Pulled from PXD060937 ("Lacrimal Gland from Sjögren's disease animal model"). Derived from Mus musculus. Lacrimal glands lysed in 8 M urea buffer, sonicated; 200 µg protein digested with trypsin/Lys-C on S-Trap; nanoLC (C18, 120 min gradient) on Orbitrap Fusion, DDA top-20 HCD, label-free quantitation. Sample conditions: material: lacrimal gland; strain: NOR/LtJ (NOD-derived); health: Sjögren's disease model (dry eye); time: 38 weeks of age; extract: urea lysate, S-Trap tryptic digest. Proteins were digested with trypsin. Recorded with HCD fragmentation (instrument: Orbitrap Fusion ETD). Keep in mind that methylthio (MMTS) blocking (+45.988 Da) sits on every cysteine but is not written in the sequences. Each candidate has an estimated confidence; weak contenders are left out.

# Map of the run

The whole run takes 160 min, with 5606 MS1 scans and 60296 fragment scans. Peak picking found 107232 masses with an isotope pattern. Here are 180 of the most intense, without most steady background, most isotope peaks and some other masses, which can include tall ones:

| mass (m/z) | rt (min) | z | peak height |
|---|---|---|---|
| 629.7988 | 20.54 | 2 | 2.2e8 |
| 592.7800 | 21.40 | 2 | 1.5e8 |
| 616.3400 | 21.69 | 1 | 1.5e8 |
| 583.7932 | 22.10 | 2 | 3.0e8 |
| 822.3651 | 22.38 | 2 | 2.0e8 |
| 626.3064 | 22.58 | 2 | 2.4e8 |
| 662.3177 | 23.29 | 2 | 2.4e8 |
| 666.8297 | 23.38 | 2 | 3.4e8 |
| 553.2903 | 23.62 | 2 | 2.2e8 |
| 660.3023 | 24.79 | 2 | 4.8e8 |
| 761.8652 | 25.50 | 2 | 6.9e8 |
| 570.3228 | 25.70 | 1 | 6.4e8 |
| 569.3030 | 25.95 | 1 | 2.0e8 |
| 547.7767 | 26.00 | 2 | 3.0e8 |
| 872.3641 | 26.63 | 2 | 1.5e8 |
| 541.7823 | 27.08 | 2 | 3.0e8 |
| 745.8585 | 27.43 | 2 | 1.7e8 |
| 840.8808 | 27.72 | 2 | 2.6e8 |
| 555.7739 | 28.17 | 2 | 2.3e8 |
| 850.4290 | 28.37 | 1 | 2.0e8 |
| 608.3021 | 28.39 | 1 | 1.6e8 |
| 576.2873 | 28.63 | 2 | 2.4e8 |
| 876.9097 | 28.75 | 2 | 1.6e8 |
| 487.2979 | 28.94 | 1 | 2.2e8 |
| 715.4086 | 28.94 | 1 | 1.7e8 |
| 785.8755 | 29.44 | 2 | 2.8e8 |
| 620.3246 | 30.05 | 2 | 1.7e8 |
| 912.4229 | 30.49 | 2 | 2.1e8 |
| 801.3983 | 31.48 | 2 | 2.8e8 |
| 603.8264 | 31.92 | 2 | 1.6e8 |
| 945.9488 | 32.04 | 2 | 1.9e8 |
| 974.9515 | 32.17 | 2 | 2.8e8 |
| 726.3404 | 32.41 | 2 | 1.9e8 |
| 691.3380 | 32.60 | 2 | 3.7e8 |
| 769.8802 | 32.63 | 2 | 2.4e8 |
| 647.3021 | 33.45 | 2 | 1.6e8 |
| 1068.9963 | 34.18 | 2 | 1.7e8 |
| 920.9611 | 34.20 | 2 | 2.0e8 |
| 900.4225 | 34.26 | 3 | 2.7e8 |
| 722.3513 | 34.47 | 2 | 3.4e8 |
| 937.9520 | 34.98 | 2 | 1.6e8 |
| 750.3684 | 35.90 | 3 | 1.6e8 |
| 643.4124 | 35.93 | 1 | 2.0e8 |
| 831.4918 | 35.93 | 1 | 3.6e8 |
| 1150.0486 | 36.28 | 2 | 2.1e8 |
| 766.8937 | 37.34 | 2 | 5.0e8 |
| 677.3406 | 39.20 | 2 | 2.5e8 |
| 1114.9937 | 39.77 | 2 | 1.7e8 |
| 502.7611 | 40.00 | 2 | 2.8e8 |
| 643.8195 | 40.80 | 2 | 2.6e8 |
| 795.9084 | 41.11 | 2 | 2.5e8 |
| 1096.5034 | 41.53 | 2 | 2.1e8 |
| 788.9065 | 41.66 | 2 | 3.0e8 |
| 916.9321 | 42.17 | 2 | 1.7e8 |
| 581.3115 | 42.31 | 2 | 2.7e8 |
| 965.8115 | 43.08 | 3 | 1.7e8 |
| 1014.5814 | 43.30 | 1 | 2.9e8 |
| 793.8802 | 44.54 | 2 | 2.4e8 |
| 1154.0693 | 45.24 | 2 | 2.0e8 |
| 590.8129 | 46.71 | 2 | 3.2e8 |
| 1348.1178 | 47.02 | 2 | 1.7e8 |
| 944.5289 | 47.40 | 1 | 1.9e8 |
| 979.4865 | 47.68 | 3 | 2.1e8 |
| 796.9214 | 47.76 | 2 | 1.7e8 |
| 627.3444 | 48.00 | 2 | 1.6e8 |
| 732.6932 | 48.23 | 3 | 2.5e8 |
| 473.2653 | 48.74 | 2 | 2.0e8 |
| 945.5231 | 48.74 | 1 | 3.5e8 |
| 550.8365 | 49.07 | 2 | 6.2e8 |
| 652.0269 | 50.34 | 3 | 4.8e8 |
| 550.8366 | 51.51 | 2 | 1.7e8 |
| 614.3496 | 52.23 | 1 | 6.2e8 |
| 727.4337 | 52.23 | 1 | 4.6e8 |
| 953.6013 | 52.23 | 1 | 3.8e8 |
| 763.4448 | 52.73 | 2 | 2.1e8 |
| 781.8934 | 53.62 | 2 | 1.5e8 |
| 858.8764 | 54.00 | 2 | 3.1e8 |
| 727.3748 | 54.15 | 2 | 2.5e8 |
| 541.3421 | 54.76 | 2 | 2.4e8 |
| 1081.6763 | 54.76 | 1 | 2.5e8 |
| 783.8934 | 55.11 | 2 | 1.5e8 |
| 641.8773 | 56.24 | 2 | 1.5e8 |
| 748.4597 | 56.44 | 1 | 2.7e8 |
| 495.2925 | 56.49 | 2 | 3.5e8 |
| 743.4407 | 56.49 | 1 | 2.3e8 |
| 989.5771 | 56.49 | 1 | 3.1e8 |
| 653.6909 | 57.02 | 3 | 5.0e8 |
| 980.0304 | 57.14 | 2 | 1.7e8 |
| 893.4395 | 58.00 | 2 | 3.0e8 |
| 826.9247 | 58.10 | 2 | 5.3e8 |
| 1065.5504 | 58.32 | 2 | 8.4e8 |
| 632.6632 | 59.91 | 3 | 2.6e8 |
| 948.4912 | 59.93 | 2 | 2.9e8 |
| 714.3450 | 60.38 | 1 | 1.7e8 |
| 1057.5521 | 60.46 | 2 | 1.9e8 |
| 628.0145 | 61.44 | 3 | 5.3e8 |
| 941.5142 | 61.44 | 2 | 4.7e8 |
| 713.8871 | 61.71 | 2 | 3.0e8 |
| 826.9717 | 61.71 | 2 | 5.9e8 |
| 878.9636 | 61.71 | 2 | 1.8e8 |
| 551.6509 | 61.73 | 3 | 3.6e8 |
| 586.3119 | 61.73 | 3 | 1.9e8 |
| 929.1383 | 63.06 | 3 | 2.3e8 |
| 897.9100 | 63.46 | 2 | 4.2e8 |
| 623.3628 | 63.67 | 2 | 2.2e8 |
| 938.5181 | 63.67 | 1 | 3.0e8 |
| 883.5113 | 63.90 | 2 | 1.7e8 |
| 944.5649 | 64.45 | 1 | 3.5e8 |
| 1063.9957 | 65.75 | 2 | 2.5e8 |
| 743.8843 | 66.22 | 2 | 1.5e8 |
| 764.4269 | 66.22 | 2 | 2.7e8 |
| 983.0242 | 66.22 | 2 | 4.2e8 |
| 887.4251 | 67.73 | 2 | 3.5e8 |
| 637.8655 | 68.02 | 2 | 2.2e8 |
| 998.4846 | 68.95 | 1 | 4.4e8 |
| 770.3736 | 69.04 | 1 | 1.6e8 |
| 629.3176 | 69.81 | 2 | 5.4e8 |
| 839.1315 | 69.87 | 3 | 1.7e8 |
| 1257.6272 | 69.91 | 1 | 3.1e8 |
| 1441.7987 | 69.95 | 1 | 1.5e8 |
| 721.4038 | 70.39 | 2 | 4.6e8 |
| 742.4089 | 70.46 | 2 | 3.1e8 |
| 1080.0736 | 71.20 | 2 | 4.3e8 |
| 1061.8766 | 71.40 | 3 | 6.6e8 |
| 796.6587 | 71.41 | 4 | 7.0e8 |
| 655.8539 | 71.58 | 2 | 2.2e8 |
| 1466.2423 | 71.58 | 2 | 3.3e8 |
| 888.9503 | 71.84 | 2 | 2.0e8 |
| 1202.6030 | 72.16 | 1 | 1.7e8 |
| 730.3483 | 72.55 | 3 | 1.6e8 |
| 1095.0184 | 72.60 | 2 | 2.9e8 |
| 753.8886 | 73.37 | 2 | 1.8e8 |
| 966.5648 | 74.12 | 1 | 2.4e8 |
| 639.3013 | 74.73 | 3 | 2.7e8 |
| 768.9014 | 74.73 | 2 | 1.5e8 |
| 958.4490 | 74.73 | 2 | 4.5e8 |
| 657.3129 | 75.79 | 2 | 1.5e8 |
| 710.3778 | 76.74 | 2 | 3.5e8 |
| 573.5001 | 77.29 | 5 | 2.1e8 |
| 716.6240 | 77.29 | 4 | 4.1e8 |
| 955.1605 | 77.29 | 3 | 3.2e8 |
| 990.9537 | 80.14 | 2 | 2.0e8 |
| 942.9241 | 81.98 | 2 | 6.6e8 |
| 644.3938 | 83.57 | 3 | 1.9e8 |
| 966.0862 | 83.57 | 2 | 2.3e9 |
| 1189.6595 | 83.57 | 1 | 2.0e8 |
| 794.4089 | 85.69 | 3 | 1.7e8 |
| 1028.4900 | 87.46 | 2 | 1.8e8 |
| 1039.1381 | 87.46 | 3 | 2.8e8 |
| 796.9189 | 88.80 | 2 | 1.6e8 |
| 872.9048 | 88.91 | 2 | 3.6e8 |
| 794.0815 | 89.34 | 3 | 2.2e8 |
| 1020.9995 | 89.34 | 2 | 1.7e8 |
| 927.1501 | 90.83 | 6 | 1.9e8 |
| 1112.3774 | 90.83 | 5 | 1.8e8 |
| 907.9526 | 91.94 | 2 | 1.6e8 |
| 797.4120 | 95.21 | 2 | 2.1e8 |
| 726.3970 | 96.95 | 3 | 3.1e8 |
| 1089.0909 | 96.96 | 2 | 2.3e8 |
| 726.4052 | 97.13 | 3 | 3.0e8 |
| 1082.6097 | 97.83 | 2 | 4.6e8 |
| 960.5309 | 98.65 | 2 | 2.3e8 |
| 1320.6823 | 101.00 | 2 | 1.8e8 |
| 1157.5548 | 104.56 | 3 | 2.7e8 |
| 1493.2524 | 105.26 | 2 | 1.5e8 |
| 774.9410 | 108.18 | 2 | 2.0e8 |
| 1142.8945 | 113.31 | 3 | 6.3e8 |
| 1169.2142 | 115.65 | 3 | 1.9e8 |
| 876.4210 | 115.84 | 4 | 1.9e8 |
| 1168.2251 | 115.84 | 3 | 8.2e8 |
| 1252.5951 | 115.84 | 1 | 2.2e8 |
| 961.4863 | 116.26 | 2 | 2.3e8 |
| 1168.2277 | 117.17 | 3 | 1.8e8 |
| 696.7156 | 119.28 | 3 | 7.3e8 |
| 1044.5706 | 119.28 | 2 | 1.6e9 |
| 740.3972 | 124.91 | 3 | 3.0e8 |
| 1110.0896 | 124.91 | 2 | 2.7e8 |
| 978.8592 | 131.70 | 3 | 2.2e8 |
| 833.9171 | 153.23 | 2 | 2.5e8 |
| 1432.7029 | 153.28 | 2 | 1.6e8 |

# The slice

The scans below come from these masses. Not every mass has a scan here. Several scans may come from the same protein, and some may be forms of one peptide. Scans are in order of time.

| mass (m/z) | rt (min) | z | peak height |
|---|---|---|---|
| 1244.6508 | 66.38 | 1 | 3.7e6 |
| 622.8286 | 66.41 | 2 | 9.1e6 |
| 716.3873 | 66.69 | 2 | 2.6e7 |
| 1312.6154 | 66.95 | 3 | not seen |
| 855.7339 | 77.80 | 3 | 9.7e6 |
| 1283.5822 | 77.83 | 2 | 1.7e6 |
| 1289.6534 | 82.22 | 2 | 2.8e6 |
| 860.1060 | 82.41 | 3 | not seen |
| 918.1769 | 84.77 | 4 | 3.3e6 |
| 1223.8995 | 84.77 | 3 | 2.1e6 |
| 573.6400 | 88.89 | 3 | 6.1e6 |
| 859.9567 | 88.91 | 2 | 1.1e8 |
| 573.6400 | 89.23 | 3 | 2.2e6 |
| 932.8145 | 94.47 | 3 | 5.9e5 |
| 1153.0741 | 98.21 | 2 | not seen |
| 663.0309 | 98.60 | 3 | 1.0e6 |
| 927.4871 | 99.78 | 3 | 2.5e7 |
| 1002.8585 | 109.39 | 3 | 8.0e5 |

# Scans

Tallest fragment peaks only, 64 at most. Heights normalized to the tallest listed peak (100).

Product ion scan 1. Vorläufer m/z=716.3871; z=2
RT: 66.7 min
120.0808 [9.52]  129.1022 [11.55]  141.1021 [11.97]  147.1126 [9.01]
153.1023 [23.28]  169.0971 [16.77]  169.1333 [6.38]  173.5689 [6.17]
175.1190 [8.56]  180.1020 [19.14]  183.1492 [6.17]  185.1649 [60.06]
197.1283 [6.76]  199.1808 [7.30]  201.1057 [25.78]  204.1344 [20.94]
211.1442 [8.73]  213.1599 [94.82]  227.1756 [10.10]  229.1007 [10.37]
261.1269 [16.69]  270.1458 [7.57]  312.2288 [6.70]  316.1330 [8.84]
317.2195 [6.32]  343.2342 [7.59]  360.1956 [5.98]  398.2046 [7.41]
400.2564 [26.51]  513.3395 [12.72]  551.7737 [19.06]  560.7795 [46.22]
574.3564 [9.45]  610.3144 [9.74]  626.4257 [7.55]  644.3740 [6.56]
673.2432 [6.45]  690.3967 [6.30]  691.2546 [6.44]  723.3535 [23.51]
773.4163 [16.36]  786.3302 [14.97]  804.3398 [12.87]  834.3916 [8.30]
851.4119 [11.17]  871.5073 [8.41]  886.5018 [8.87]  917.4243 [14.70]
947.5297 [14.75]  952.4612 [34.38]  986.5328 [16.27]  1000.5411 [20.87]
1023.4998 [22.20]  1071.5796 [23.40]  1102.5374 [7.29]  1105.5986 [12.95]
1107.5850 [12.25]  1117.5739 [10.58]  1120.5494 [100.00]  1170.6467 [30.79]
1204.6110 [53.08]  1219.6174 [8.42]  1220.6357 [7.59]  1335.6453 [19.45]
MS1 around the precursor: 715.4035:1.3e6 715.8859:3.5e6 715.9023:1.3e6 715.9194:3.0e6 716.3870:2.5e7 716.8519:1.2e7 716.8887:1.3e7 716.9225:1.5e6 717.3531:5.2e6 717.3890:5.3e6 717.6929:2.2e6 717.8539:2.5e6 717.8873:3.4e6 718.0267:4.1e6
What each peak is: {"147.1126": "y1 +K", "204.1344": "y2 +G", "317.2195": "y3 +I", "574.3564": "y6 +GSL", "723.3535": "y7 +C", "851.4119": "y8 +Q", "952.4612": "y9 +T", "1023.4998": "y10 +A", "1120.5494": "y11 +P", "560.7795": "y11^2+", "1219.6174": "y12 +V", "610.3144": "y12^2+", "213.1599": "b2 +LV", "312.2288": "b3 +V", "129.1022": "y1-H2O", "834.3916": "y8-NH3", "1102.5374": "y11-H2O", "551.7737": "y11-H2O^2+", "185.1649": "a2", "141.1021": "internal PA-CO", "169.0971": "internal PA", "169.1333": "internal VP-CO", "197.1283": "internal VP", "199.1808": "internal LI-CO", "227.1756": "internal LI", "270.1458": "internal PAT", "398.2046": "internal PATQ"}
Possible sequences:
  LVVPATQCGSLIGK, 0.99

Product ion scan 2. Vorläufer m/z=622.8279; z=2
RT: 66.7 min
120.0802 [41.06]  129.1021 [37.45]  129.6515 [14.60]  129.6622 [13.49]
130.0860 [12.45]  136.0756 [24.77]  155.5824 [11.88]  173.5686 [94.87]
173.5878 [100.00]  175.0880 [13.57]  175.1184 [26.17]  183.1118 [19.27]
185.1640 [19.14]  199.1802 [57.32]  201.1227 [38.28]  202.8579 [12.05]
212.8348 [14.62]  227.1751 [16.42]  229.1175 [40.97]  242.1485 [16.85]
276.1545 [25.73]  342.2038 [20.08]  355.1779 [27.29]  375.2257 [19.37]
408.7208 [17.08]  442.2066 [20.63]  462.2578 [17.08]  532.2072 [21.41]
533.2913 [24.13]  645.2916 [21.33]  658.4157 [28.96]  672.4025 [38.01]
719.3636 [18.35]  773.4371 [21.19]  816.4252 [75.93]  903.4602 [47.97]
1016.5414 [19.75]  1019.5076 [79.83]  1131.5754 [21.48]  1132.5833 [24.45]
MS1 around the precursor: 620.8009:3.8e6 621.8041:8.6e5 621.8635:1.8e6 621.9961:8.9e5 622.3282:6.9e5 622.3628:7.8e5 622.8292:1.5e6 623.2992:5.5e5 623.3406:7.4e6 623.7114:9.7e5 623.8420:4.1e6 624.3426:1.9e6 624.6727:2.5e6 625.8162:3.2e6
What each peak is: {"276.1545": "y2 +KE", "375.2257": "y3 +V", "462.2578": "y4 +S", "533.2913": "y5 +A", "719.3636": "y6 +W", "816.4252": "y7 +P", "408.7208": "y7^2+", "903.4602": "y8 +S", "1016.5414": "y9 +L", "1131.5754": "y10 +D", "229.1175": "b2 +LD", "342.2038": "b3 +L", "201.1227": "a2", "355.1779": "internal PWA", "442.2066": "internal SPWA", "1132.5833": "y10 13C"}
Possible sequences:
  LDLSPWASVKE, 0.99
Apparently also in the isolation window: LLDMDGIIVEK (2+, m/z 623.34): b2 227.1751, b6 645.2916, y6 658.4157, y7 773.4371, y9 1019.5076

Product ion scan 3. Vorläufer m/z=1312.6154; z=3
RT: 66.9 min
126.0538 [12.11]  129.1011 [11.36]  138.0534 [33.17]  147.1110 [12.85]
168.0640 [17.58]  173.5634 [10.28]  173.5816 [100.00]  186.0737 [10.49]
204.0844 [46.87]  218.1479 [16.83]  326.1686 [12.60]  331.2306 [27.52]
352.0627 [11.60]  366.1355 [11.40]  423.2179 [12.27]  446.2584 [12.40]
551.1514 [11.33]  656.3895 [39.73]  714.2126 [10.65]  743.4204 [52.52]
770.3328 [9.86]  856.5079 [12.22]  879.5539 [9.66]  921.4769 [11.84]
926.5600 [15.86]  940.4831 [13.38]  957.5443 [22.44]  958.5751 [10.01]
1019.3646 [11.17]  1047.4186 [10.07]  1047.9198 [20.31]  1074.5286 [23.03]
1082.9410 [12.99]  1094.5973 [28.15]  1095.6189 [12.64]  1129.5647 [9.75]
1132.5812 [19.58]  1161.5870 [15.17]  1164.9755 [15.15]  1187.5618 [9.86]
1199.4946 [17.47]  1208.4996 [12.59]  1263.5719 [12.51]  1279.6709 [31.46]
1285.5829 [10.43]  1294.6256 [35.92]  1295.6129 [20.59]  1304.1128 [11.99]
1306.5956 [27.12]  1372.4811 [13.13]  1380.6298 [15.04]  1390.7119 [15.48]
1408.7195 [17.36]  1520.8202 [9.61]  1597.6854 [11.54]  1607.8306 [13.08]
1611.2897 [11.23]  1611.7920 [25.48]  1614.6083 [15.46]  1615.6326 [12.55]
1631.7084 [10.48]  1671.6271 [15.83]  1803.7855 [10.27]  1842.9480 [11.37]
What each peak is: {"147.1110": "y1 +K", "218.1479": "y2 +A", "331.2306": "y3 +L", "446.2584": "y4 +D", "656.3895": "y6 +PL", "743.4204": "y7 +S", "856.5079": "y8 +I", "957.5443": "y9 +T", "1094.5973": "y10 +H", "1279.6709": "y12 +GQ", "1520.8202": "y14 +IQ", "1607.8306": "y15 +S", "921.4769": "y17^2+ +AY", "1132.5812": "y21^2+", "1611.2897": "y30^2+", "352.0627": "b3 +CSD", "551.1514": "b6 +AAG", "714.2126": "b7 +Y", "1019.3646": "b10 +PHA", "1372.4811": "b13 +THD", "1614.6083": "b15 +LE", "1671.6271": "b16 +G", "1047.4186": "b20^2+", "1082.9410": "b21^2+ +A", "129.1011": "y1-H2O", "1390.7119": "y13-NH3", "1631.7084": "b31-NH3^2+", "1306.5956": "p-NH3^3+", "326.1686": "internal PLD", "423.2179": "internal PPLD", "1047.9198": "b20^2+ 13C", "1611.7920": "y30^2+ 13C"}
Possible sequences:
  CSDAAGYPHATHDLEGPPLDAYSIQGQHTISPLDLAK at M+1, 0.90

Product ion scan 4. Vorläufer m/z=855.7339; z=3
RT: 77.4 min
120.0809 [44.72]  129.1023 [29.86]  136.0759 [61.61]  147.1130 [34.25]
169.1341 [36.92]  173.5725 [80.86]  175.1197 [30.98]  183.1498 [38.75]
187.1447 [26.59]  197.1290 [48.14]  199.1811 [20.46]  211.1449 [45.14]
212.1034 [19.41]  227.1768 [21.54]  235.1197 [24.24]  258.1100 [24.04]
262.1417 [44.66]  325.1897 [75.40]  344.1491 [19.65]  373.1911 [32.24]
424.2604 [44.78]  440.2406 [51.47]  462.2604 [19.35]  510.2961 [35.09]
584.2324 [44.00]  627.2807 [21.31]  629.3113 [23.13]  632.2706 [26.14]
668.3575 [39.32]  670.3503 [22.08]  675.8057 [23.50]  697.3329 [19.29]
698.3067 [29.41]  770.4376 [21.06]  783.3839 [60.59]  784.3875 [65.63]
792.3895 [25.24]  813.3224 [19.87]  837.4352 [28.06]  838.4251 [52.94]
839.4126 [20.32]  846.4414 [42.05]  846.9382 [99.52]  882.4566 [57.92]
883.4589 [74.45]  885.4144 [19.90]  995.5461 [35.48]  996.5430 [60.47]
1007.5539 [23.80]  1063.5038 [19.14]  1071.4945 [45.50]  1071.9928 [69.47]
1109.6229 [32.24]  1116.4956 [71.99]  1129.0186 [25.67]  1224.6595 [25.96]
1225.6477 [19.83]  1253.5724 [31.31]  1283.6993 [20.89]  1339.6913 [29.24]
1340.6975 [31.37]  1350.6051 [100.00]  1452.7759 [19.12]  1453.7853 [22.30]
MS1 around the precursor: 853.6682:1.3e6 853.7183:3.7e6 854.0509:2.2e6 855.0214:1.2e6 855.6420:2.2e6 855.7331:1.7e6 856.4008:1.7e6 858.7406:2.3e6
What each peak is: {"147.1130": "y1 +K", "262.1417": "y2 +D", "462.2604": "y4 +SI", "698.3067": "y6 +CS", "813.3224": "y7 +D", "1116.4956": "y10 +GFV", "627.2807": "y11^2+ +H", "1350.6051": "y12 +P", "675.8057": "y12^2+", "1071.4945": "y19^2+", "197.1290": "b2 +VP", "424.2604": "b4 +LN", "129.1023": "y1-H2O", "169.1341": "a2", "325.1897": "internal PLN", "373.1911": "internal PFQ", "629.3113": "internal PFQANA", "120.0809": "imm. F", "136.0759": "imm. Y", "1071.9928": "y19^2+ 13C"}
Possible sequences:
  VPLNPFQANAYPHGFVDCSSIDK, 0.90

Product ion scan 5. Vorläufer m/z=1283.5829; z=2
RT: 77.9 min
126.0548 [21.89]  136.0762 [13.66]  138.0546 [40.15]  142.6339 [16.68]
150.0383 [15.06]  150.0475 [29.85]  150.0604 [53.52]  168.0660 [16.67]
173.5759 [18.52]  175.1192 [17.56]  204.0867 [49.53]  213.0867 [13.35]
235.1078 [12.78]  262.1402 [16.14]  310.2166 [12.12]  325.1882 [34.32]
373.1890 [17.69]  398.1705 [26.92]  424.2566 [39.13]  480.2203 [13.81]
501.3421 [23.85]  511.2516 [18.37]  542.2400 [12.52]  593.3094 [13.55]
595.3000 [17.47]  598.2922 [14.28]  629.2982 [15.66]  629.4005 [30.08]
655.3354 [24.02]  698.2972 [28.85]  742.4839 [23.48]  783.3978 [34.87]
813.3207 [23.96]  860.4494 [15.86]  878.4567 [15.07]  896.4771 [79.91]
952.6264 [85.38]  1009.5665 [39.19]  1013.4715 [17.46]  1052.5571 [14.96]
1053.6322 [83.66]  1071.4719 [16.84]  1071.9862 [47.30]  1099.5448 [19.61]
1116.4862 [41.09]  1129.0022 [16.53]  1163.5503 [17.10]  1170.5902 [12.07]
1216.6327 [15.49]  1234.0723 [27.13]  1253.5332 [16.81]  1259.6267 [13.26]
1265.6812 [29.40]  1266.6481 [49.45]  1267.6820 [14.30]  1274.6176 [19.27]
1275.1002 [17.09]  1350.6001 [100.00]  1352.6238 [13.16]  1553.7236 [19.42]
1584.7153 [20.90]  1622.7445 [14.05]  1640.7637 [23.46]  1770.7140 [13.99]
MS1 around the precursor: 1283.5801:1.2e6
Compared with scan 4, the neutral mass is about 0.97 Da heavier. The peaks in common include scan 4's b4, y2, y6, y7, y10 and y12. Shifted by that mass, divided by the ion's charge: that scan's y19^2+ to 1071.9862.
What each peak is: {"262.1402": "y2 +DK", "698.2972": "y6", "813.3207": "y7 +D", "1116.4862": "y10 +GFV", "1253.5332": "y11 +H", "1350.6001": "y12 +P", "1584.7153": "y14 +AY", "1071.9862": "y19^2+", "1129.0022": "y20^2+ +N", "1234.0723": "y22^2+ +PL", "310.2166": "b3 +VPL", "424.2566": "b4 +N", "1216.6327": "b11", "1274.6176": "p-H2O^2+", "1275.1002": "p-NH3^2+", "325.1882": "internal PLN", "373.1890": "internal PFQ", "136.0762": "imm. Y"}
Possible sequences:
  VPLNPFQAN[+0.9840]AYPHGFVDCSSIDK, 0.70
  VPLNPFQ[+0.9840]ANAYPHGFVDCSSIDK, 0.15
  none of these, 0.15

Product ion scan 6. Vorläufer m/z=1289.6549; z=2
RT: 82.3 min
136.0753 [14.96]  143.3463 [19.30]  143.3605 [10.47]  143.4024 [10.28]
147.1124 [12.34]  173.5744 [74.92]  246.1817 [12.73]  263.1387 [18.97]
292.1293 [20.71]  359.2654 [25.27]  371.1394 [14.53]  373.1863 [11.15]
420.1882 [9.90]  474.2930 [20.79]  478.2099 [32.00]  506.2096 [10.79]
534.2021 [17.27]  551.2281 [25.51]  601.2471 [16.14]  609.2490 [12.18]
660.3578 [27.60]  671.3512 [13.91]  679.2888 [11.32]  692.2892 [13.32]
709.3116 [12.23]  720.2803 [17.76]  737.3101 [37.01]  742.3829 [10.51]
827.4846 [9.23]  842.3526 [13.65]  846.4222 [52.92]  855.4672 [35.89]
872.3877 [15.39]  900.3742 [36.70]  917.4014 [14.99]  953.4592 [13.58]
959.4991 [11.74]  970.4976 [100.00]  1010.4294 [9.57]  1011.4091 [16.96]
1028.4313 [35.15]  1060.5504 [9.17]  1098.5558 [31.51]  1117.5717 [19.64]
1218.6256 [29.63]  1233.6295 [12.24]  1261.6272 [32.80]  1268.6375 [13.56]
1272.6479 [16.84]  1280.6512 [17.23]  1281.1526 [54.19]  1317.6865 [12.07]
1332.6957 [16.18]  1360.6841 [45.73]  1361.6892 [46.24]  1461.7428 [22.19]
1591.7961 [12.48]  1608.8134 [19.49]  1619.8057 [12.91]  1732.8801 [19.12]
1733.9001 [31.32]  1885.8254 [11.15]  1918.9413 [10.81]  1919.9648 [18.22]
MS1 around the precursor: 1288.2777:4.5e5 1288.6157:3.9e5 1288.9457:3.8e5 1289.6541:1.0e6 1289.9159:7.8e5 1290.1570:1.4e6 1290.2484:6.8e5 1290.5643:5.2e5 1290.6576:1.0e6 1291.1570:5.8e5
What each peak is: {"147.1124": "y1 +K", "246.1817": "y2 +V", "359.2654": "y3 +L", "474.2930": "y4 +D", "660.3578": "y6 +GE", "846.4222": "y8 +GE", "959.4991": "y9 +I", "1060.5504": "y10 +T", "1117.5717": "y11 +G", "1218.6256": "y12 +T", "1317.6865": "y13 +V", "1608.8134": "y15 +QY", "671.3512": "b6", "742.3829": "b7 +A", "855.4672": "b8 +I", "970.4976": "b9 +D", "1098.5558": "b10 +Q", "1261.6272": "b11 +Y", "1360.6841": "b12 +V", "1461.7428": "b13 +T", "1619.8057": "b15 +GT", "1732.8801": "b16 +I", "1918.9413": "b18 +GE", "1591.7961": "y15-NH3", "953.4592": "b9-NH3", "1233.6295": "a11", "1332.6957": "a12", "1280.6512": "p-H2O^2+", "1281.1526": "p-NH3^2+", "263.1387": "internal YV", "292.1293": "internal QY", "136.0753": "imm. Y", "1361.6892": "b12 13C"}
Possible sequences:
  RAEISNAIDQYVTGTIGEGEDLVK, 0.99

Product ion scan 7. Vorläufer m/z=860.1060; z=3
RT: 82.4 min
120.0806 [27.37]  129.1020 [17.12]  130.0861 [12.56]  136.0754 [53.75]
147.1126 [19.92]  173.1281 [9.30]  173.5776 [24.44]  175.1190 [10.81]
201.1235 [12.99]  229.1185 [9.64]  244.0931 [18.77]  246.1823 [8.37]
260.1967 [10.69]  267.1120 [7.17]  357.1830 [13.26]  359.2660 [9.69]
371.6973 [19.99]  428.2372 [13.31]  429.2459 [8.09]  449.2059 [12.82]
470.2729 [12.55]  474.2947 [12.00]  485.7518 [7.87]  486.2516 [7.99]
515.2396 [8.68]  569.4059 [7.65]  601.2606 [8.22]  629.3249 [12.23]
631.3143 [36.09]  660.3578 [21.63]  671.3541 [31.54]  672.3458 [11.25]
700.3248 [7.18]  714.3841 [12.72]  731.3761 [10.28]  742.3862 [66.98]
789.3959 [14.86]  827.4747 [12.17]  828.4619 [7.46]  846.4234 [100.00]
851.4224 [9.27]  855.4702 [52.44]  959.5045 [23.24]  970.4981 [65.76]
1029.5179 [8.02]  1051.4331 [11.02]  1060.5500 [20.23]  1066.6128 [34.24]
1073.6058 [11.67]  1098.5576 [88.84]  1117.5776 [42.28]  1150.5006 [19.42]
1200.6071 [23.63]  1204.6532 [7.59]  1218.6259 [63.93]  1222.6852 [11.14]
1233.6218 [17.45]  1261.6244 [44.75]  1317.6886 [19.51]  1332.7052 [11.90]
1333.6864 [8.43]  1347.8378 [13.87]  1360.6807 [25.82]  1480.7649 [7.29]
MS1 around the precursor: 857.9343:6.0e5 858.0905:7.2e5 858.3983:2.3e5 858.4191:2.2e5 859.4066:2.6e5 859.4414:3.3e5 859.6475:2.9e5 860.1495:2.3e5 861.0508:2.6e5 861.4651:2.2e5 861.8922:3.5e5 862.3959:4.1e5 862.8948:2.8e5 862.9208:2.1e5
Same neutral mass as scan 6, in a different charge state and at about the same time. Recurring here: that scan's y4, y6, y8, y9, y10, y11, y12 and y13.
What each peak is: {"147.1126": "y1 +K", "246.1823": "y2 +V", "359.2660": "y3 +L", "474.2947": "y4 +D", "660.3578": "y6 +GE", "789.3959": "y7 +E", "846.4234": "y8 +G", "959.5045": "y9 +I", "1060.5500": "y10 +T", "1117.5776": "y11 +G", "1218.6259": "y12 +T", "1317.6886": "y13 +V", "1480.7649": "y14 +Y", "470.2729": "b4", "671.3541": "b6 +SN", "742.3862": "b7 +A", "371.6973": "b7^2+", "855.4702": "b8 +I", "428.2372": "b8^2+", "970.4981": "b9 +D", "485.7518": "b9^2+", "1098.5576": "b10 +Q", "1261.6244": "b11 +Y", "631.3143": "b11^2+", "1360.6807": "b12 +V", "731.3761": "b13^2+ +T", "129.1020": "y1-H2O", "130.0861": "y1-NH3", "1200.6071": "y12-H2O", "827.4747": "a8", "1233.6218": "a11", "173.1281": "internal IS-CO", "201.1235": "internal IS", "229.1185": "internal ID", "244.0931": "internal DQ", "136.0754": "imm. Y", "486.2516": "b9^2+ 13C"}
Possible sequences:
  RAEISNAIDQYVTGTIGEGEDLVK, 0.99

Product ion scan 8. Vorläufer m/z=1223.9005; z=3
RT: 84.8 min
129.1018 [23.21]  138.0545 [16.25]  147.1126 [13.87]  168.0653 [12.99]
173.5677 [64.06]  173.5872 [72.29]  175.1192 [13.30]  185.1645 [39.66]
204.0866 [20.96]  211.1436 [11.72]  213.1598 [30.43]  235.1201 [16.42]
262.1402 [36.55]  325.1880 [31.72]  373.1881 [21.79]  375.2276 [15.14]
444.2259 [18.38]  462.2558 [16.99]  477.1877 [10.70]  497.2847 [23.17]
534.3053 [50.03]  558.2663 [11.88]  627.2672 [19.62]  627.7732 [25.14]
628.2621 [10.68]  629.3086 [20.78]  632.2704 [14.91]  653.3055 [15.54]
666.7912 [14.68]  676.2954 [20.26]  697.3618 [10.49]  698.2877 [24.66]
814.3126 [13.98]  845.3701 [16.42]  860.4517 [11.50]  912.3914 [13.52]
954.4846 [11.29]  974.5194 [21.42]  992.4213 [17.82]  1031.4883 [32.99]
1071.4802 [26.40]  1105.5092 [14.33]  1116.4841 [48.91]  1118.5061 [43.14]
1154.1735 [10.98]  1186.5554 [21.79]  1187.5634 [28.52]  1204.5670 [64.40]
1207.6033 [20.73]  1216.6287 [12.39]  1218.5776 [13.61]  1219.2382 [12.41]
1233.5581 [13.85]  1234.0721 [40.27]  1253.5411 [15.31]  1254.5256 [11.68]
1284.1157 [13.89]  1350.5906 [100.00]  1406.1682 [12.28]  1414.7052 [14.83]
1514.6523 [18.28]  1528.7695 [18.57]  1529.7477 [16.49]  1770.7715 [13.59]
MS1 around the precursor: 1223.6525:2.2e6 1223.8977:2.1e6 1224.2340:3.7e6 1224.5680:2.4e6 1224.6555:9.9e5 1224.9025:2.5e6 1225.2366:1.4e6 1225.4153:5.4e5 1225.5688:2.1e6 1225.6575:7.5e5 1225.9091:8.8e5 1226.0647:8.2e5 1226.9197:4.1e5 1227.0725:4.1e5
Relative to scan 4, the neutral mass is about 1104.50 Da heavier. The peaks in common include that scan's y1, y2, y4, y10, y11^2+, y12 and y19^2+. Shifted by that mass: that scan's b4 to 1528.7695 (b14 here).
What each peak is: {"147.1126": "y1 +K", "262.1402": "y2 +D", "375.2276": "y3 +I", "462.2558": "y4 +S", "698.2877": "y6 +CS", "912.3914": "y8 +VD", "1116.4841": "y10 +GF", "1253.5411": "y11 +H", "627.2672": "y11^2+", "1350.5906": "y12 +P", "1071.4802": "y19^2+", "1233.5581": "y22^2+ +PLN", "213.1598": "b2 +LV", "477.1877": "b4 +CD", "1105.5092": "b10", "1204.5670": "b11 +V", "1414.7052": "b13 +PL", "1528.7695": "b14 +N", "129.1018": "y1-H2O", "666.7912": "y12-H2O^2+", "845.3701": "b8-NH3", "1186.5554": "b11-H2O", "1187.5634": "b11-NH3", "185.1645": "a2", "211.1436": "internal PL", "235.1201": "internal PH", "325.1880": "internal PLN", "373.1881": "internal PFQ", "444.2259": "internal PFQA", "558.2663": "internal PFQAN", "629.3086": "internal PFQANA", "653.3055": "internal PHGFVD", "627.7732": "y11^2+ 13C"}
Possible sequences:
  LVCDNTGIDKVPLNPFQANAYPHGFVDCSSIDK, 0.90

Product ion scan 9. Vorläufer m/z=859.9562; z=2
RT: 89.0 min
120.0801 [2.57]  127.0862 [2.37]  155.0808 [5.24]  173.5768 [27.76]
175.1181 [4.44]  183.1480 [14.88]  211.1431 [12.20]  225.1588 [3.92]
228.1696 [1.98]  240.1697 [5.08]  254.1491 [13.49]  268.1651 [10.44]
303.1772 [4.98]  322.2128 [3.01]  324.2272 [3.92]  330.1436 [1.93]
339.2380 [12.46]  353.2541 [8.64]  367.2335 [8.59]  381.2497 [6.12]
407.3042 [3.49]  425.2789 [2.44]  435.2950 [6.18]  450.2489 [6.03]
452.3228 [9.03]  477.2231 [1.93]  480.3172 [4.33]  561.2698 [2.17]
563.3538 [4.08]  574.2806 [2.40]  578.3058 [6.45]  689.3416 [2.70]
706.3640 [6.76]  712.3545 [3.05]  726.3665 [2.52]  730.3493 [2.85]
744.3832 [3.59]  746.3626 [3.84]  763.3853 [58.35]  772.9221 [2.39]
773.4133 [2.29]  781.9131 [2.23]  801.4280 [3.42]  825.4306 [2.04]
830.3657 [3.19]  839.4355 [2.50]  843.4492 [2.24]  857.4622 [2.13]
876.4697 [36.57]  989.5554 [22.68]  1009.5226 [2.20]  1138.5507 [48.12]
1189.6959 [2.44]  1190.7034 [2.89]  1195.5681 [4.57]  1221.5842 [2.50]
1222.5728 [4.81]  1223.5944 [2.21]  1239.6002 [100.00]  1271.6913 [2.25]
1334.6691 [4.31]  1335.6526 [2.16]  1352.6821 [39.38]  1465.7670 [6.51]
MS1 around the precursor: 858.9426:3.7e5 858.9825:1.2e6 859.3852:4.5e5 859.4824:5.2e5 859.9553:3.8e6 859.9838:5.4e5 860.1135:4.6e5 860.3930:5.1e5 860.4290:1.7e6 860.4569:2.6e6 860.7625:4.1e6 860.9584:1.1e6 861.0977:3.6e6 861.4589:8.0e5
What each peak is: {"175.1181": "y1 +R", "303.1772": "y2 +Q", "450.2489": "y3 +F", "578.3058": "y4 +Q", "706.3640": "y5 +Q", "763.3853": "y6 +G", "876.4697": "y7 +L", "989.5554": "y8 +L", "1138.5507": "y9 +C", "1239.6002": "y10 +T", "1352.6821": "y11 +L", "1465.7670": "y12 +L", "781.9131": "y13^2+ +P", "254.1491": "b3 +VGP", "367.2335": "b4 +L", "480.3172": "b5 +L", "843.4492": "b8 +TCL", "689.3416": "y5-NH3", "746.3626": "y6-NH3", "1221.5842": "y10-H2O", "1222.5728": "y10-NH3", "1334.6691": "y11-H2O", "1335.6526": "y11-NH3", "801.4280": "y14-H2O^2+", "563.3538": "b6-H2O", "712.3545": "b7-H2O", "825.4306": "b8-H2O", "339.2380": "a4", "452.3228": "a5", "127.0862": "internal GP-CO", "155.0808": "internal GP", "183.1480": "internal PL-CO", "211.1431": "internal PL", "268.1651": "internal GPL", "324.2272": "internal PLL", "381.2497": "internal GPLL", "425.2789": "internal PLLT", "477.2231": "internal LLTC", "120.0801": "imm. F"}
Possible sequences:
  VGPLLTCLLGQQFQR, 0.99

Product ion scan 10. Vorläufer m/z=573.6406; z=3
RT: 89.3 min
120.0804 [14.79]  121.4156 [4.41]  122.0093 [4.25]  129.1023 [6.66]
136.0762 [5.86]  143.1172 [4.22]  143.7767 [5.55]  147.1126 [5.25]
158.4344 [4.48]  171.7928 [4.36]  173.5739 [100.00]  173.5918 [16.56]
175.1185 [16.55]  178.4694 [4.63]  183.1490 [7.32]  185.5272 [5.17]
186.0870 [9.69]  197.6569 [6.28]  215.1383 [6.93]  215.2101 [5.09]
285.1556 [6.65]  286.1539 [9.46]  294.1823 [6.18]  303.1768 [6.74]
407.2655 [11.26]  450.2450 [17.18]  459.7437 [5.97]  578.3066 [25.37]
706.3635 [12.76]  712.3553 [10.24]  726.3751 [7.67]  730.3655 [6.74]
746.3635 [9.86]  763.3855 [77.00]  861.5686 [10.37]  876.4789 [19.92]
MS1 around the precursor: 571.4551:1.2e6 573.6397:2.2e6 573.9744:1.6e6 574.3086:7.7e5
Same neutral mass as scan 9, in a different charge state and at about the same time. Shared peaks include scan 9's y1, y2, y3, y4, y5, y6 and y7.
What each peak is: {"175.1185": "y1 +R", "303.1768": "y2 +Q", "450.2450": "y3 +F", "578.3066": "y4 +Q", "706.3635": "y5 +Q", "763.3855": "y6 +G", "876.4789": "y7 +L", "730.3655": "b7", "286.1539": "y2-NH3", "746.3635": "y6-NH3", "712.3553": "b7-H2O", "129.1023": "a2", "186.0870": "internal GQ", "215.1383": "internal LT", "120.0804": "imm. F"}
Possible sequences:
  VGPLLTCLLGQQFQR, 0.99

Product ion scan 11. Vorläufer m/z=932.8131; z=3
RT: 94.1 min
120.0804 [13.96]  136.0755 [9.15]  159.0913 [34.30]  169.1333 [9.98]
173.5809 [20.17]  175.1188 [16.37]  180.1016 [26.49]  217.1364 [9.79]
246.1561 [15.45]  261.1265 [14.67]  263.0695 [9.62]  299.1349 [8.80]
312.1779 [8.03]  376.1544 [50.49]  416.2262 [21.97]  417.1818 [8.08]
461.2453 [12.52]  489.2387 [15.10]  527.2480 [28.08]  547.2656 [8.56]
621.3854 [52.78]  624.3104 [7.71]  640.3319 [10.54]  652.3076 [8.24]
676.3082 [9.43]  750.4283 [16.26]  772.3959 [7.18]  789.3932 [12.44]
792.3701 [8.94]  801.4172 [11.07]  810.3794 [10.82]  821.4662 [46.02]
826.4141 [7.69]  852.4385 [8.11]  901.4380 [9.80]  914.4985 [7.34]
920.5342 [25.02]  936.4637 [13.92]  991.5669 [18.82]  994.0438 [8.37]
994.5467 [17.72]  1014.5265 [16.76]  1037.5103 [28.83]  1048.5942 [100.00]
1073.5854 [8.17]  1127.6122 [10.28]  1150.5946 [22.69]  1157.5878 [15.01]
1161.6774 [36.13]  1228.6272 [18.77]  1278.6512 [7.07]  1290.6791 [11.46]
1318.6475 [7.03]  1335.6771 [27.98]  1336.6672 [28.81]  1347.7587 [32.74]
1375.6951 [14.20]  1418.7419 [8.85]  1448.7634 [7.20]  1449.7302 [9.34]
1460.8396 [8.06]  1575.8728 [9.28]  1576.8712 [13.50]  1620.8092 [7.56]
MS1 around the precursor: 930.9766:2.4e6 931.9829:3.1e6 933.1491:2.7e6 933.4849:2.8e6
What each peak is: {"175.1188": "y1 +R", "312.1779": "y2 +H", "621.3854": "y5 +PLV", "750.4283": "y6 +E", "821.4662": "y7 +A", "920.5342": "y8 +V", "991.5669": "y9 +A", "1048.5942": "y10 +G", "1161.6774": "y11 +L", "1347.7587": "y12 +W", "1460.8396": "y13 +I", "1575.8728": "y14 +D", "994.0438": "y18^2+", "261.1265": "b2 +LM[+15.9949]", "376.1544": "b3 +D", "489.2387": "b4 +L", "652.3076": "b5 +Y", "810.3794": "b7 +GT", "1157.5878": "b11-CH4SO", "461.2453": "a4", "624.3104": "a5", "263.0695": "internal M[+15.9949]D", "299.1349": "internal PSN", "527.2480": "internal PSNID", "640.3319": "internal PSNIDI", "136.0755": "imm. Y", "159.0913": "imm. W", "994.5467": "y18^2+ 13C", "1576.8712": "y14 13C"}
Possible sequences:
  LM[+15.9949]DLYGTPSNIDIWLGAVAEPLVHR, 0.99

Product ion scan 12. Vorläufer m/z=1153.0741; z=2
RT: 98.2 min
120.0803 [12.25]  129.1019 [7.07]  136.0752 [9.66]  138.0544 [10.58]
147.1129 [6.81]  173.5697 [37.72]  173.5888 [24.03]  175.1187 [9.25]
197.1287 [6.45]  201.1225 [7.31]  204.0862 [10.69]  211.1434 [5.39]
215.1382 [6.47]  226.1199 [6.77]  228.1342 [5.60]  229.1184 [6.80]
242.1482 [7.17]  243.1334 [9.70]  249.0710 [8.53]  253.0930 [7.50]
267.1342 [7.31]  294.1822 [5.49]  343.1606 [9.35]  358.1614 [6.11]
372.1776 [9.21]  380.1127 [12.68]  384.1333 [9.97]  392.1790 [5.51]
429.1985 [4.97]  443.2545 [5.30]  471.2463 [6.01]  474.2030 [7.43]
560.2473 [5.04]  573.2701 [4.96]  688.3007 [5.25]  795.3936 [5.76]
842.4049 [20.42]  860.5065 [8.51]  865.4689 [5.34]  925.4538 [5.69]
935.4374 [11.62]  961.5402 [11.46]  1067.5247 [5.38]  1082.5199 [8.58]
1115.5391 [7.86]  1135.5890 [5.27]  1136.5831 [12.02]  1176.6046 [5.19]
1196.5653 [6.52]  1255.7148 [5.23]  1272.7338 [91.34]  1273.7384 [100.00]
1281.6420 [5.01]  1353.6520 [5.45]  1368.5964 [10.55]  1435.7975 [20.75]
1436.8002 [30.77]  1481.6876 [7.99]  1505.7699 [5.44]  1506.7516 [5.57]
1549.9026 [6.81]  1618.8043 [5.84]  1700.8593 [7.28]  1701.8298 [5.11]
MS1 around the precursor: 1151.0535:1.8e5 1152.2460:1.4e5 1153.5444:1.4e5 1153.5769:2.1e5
What each peak is: {"175.1187": "y1 +R", "860.5065": "y8", "961.5402": "y9 +T", "1272.7338": "y12 +PTL", "1435.7975": "y13 +Y", "249.0710": "b2 +VC", "380.1127": "b3 +M", "1255.7148": "y12-NH3", "242.1482": "internal AVA", "392.1790": "internal YDL", "136.0752": "imm. Y", "1273.7384": "y12 13C", "1436.8002": "y13 13C"}
Possible sequences:
  VCMVYDLYPTLTPLAVAYAR, 0.90

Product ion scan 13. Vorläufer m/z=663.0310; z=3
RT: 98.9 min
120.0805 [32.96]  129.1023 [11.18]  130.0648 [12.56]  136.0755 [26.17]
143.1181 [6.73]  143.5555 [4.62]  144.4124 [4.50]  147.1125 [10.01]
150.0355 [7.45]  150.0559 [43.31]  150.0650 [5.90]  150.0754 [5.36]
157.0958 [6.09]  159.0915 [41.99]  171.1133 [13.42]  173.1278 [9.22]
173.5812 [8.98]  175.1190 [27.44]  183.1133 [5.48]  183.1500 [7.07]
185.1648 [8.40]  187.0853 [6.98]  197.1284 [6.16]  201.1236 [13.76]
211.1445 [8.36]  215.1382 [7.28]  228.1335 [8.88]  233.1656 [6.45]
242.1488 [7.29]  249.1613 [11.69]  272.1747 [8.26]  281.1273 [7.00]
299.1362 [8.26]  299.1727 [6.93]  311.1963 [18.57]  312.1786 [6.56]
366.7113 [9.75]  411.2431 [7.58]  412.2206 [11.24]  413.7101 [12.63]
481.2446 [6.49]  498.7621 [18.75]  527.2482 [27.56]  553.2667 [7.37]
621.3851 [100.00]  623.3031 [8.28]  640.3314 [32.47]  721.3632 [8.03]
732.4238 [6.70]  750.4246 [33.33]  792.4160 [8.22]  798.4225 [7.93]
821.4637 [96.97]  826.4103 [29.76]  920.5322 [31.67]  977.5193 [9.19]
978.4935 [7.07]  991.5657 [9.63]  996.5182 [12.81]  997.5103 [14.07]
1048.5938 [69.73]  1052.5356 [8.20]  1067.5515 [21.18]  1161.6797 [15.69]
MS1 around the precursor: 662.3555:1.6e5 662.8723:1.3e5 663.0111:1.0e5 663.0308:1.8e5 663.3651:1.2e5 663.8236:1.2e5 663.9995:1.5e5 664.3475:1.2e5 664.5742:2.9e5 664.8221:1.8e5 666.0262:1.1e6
Compared with scan 11, this peptide measures about 809.35 Da lighter. Recurring here: scan 11's y2, y5, y6, y7, y8, y9, y10 and y11.
What each peak is: {"175.1190": "y1 +R", "312.1786": "y2 +H", "411.2431": "y3 +V", "621.3851": "y5 +PL", "311.1963": "y5^2+", "750.4246": "y6 +E", "821.4637": "y7 +A", "920.5322": "y8 +V", "991.5657": "y9 +A", "1048.5938": "y10 +G", "1161.6797": "y11 +L", "299.1362": "b3 +PSN", "412.2206": "b4 +I", "527.2482": "b5 +D", "640.3314": "b6 +I", "826.4103": "b7 +W", "996.5182": "b9 +LG", "1067.5515": "b10 +A", "732.4238": "y6-H2O", "366.7113": "y6-H2O^2+", "281.1273": "b3-H2O", "623.3031": "b6-NH3", "157.0958": "a2", "143.1181": "internal LG-CO", "171.1133": "internal LG", "183.1500": "internal PL-CO", "211.1445": "internal PL", "228.1335": "internal NI", "242.1488": "internal LGA", "299.1727": "internal GAVA", "159.0915": "imm. W"}
Possible sequences:
  PSNIDIWLGAVAEPLVHR, 0.99

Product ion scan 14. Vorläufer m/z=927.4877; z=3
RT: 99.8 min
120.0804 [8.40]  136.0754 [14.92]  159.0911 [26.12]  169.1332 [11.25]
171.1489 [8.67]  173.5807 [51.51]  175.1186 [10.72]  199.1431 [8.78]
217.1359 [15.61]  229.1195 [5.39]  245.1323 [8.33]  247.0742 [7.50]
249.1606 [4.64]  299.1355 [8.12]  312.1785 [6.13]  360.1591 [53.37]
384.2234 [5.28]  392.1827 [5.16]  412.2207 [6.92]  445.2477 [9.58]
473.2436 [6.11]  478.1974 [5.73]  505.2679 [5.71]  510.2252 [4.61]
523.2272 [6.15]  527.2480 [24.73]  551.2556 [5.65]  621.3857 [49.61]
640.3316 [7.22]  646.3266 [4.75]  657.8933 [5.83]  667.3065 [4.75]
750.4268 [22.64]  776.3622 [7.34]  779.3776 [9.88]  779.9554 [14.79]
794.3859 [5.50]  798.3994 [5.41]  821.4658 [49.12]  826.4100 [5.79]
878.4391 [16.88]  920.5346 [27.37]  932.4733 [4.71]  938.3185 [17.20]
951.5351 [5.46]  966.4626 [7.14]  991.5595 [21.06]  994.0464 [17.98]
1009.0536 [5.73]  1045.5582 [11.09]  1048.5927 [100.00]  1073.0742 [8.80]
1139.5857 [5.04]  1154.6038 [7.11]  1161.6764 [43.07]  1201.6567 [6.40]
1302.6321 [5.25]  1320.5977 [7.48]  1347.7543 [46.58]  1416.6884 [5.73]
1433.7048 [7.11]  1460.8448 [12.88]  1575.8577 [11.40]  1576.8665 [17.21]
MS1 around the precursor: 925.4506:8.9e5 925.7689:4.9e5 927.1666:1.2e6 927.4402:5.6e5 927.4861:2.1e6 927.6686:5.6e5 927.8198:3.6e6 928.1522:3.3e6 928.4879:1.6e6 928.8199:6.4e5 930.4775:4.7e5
Against scan 11, this peptide measures about 15.98 Da lighter. Shared peaks include that scan's y8, y9, y10, y11, y12, y13, y14 and y18^2+. Moved by the same mass: that scan's b7 to 794.3859.
What each peak is: {"175.1186": "y1 +R", "312.1785": "y2 +H", "621.3857": "y5 +PLV", "750.4268": "y6 +E", "821.4658": "y7 +A", "920.5346": "y8 +V", "991.5595": "y9 +A", "1048.5927": "y10 +G", "1161.6764": "y11 +L", "1347.7543": "y12 +W", "1460.8448": "y13 +I", "1575.8577": "y14 +D", "994.0464": "y18^2+", "1073.0742": "y20^2+ +GT", "1154.6038": "y21^2+ +Y", "245.1323": "b2 +LM", "360.1591": "b3 +D", "473.2436": "b4 +L", "794.3859": "b7 +YGT", "1320.5977": "b12", "1433.7048": "b13 +I", "776.3622": "b7-H2O", "1416.6884": "b13-NH3", "217.1359": "a2", "445.2477": "a4", "229.1195": "internal DL", "247.0742": "internal MD", "299.1355": "internal PSN", "392.1827": "internal DLY", "412.2207": "internal PSNI", "523.2272": "internal MDLY", "527.2480": "internal PSNID", "640.3316": "internal PSNIDI", "136.0754": "imm. Y", "159.0911": "imm. W", "1576.8665": "y14 13C"}
Possible sequences:
  LMDLYGTPSNIDIWLGAVAEPLVHR, 0.99

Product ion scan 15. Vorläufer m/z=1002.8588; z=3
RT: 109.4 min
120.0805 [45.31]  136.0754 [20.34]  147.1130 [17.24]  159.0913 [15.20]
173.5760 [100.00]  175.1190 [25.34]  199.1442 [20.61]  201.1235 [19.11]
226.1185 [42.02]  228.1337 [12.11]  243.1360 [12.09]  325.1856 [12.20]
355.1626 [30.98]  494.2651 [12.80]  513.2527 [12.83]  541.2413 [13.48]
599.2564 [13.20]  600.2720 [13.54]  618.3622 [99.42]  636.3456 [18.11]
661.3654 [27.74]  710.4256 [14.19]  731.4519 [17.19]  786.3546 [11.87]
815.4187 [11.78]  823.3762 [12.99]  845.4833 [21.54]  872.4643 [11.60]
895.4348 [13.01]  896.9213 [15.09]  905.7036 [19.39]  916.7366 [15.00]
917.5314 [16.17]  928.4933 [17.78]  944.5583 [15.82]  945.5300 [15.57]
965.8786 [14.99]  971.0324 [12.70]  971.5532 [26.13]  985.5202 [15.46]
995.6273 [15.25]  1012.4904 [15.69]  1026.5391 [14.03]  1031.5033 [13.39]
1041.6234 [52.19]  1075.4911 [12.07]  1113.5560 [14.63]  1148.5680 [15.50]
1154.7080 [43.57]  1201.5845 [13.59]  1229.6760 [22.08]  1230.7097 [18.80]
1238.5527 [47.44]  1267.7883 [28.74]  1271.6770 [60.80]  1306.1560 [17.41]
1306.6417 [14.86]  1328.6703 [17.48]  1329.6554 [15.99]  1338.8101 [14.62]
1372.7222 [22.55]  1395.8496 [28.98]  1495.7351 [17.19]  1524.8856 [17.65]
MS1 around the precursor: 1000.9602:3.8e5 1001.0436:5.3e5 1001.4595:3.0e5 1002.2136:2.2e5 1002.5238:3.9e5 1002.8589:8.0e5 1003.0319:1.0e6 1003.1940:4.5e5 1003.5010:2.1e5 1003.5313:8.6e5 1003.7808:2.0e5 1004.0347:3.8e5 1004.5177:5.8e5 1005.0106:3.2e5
What each peak is: {"147.1130": "y1 +K", "618.3622": "y6", "731.4519": "y7 +L", "917.5314": "y8 +W", "1271.6770": "y11 +PQE", "636.3456": "y11^2+", "1372.7222": "y12 +T", "1229.6760": "y22^2+", "199.1442": "b2 +VV", "1012.4904": "b10-H2O", "1113.5560": "b11-H2O", "226.1185": "internal PGA", "325.1856": "internal PQV", "355.1626": "internal PQE", "541.2413": "internal PQEW", "120.0805": "imm. F", "159.0913": "imm. W"}
Possible sequences:
  VVLSCASPQVTFLELTPQEWLPGAFVK at M+1, 0.90

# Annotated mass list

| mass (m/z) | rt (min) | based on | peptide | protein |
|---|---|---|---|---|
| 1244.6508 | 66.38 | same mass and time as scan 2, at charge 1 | LDLSPWASVKE | Lpo |
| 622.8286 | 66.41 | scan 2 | LDLSPWASVKE | Lpo |
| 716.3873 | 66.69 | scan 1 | LVVPATQCGSLIGK | Pcbp1 |
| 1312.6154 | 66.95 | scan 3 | CSDAAGYPHATHDLEGPPLDAYSIQGQHTISPLDLAK at M+1 | Pcbp1 |
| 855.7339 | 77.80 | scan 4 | VPLNPFQANAYPHGFVDCSSIDK | Lpo |
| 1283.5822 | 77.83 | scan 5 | VPLNPFQAN[+0.9840]AYPHGFVDCSSIDK (site uncertain) | Lpo |
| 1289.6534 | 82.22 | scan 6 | RAEISNAIDQYVTGTIGEGEDLVK | Atic |
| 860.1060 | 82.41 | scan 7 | RAEISNAIDQYVTGTIGEGEDLVK | Atic |
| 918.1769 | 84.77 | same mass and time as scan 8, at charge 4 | LVCDNTGIDKVPLNPFQANAYPHGFVDCSSIDK | Lpo |
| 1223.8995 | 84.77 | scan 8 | LVCDNTGIDKVPLNPFQANAYPHGFVDCSSIDK | Lpo |
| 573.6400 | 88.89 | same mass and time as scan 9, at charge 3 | VGPLLTCLLGQQFQR | Lpo |
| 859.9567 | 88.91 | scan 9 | VGPLLTCLLGQQFQR | Lpo |
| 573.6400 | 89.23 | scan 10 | VGPLLTCLLGQQFQR | Lpo |
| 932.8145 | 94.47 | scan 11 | LM[+15.9949]DLYGTPSNIDIWLGAVAEPLVHR | Lpo |
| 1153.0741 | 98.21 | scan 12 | VCMVYDLYPTLTPLAVAYAR | Atic |
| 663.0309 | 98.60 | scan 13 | PSNIDIWLGAVAEPLVHR | Lpo |
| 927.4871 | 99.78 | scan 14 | LMDLYGTPSNIDIWLGAVAEPLVHR | Lpo |
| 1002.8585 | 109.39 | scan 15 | VVLSCASPQVTFLELTPQEWLPGAFVK at M+1 | Pyroxd2 |

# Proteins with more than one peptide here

- Scans 1 and 3: 2 peptides of Poly(rC)-binding protein 1 (Pcbp1, P60335). These scans cover residues 102-115 and 201-237 of its 356 residues.
- Scans 2, 4, 5, 8, 9, 10, 11, 13 and 14: 6 peptides of Lactoperoxidase (Lpo, Q5SW46). These scans cover residues 595-619, 622-636 and 667-710 of its 710 residues.
- Scans 6, 7 and 12: 2 peptides of Bifunctional purine biosynthesis protein ATIC (Atic, Q9CWJ9). These scans cover residues 286-305 and 484-507 of its 592 residues.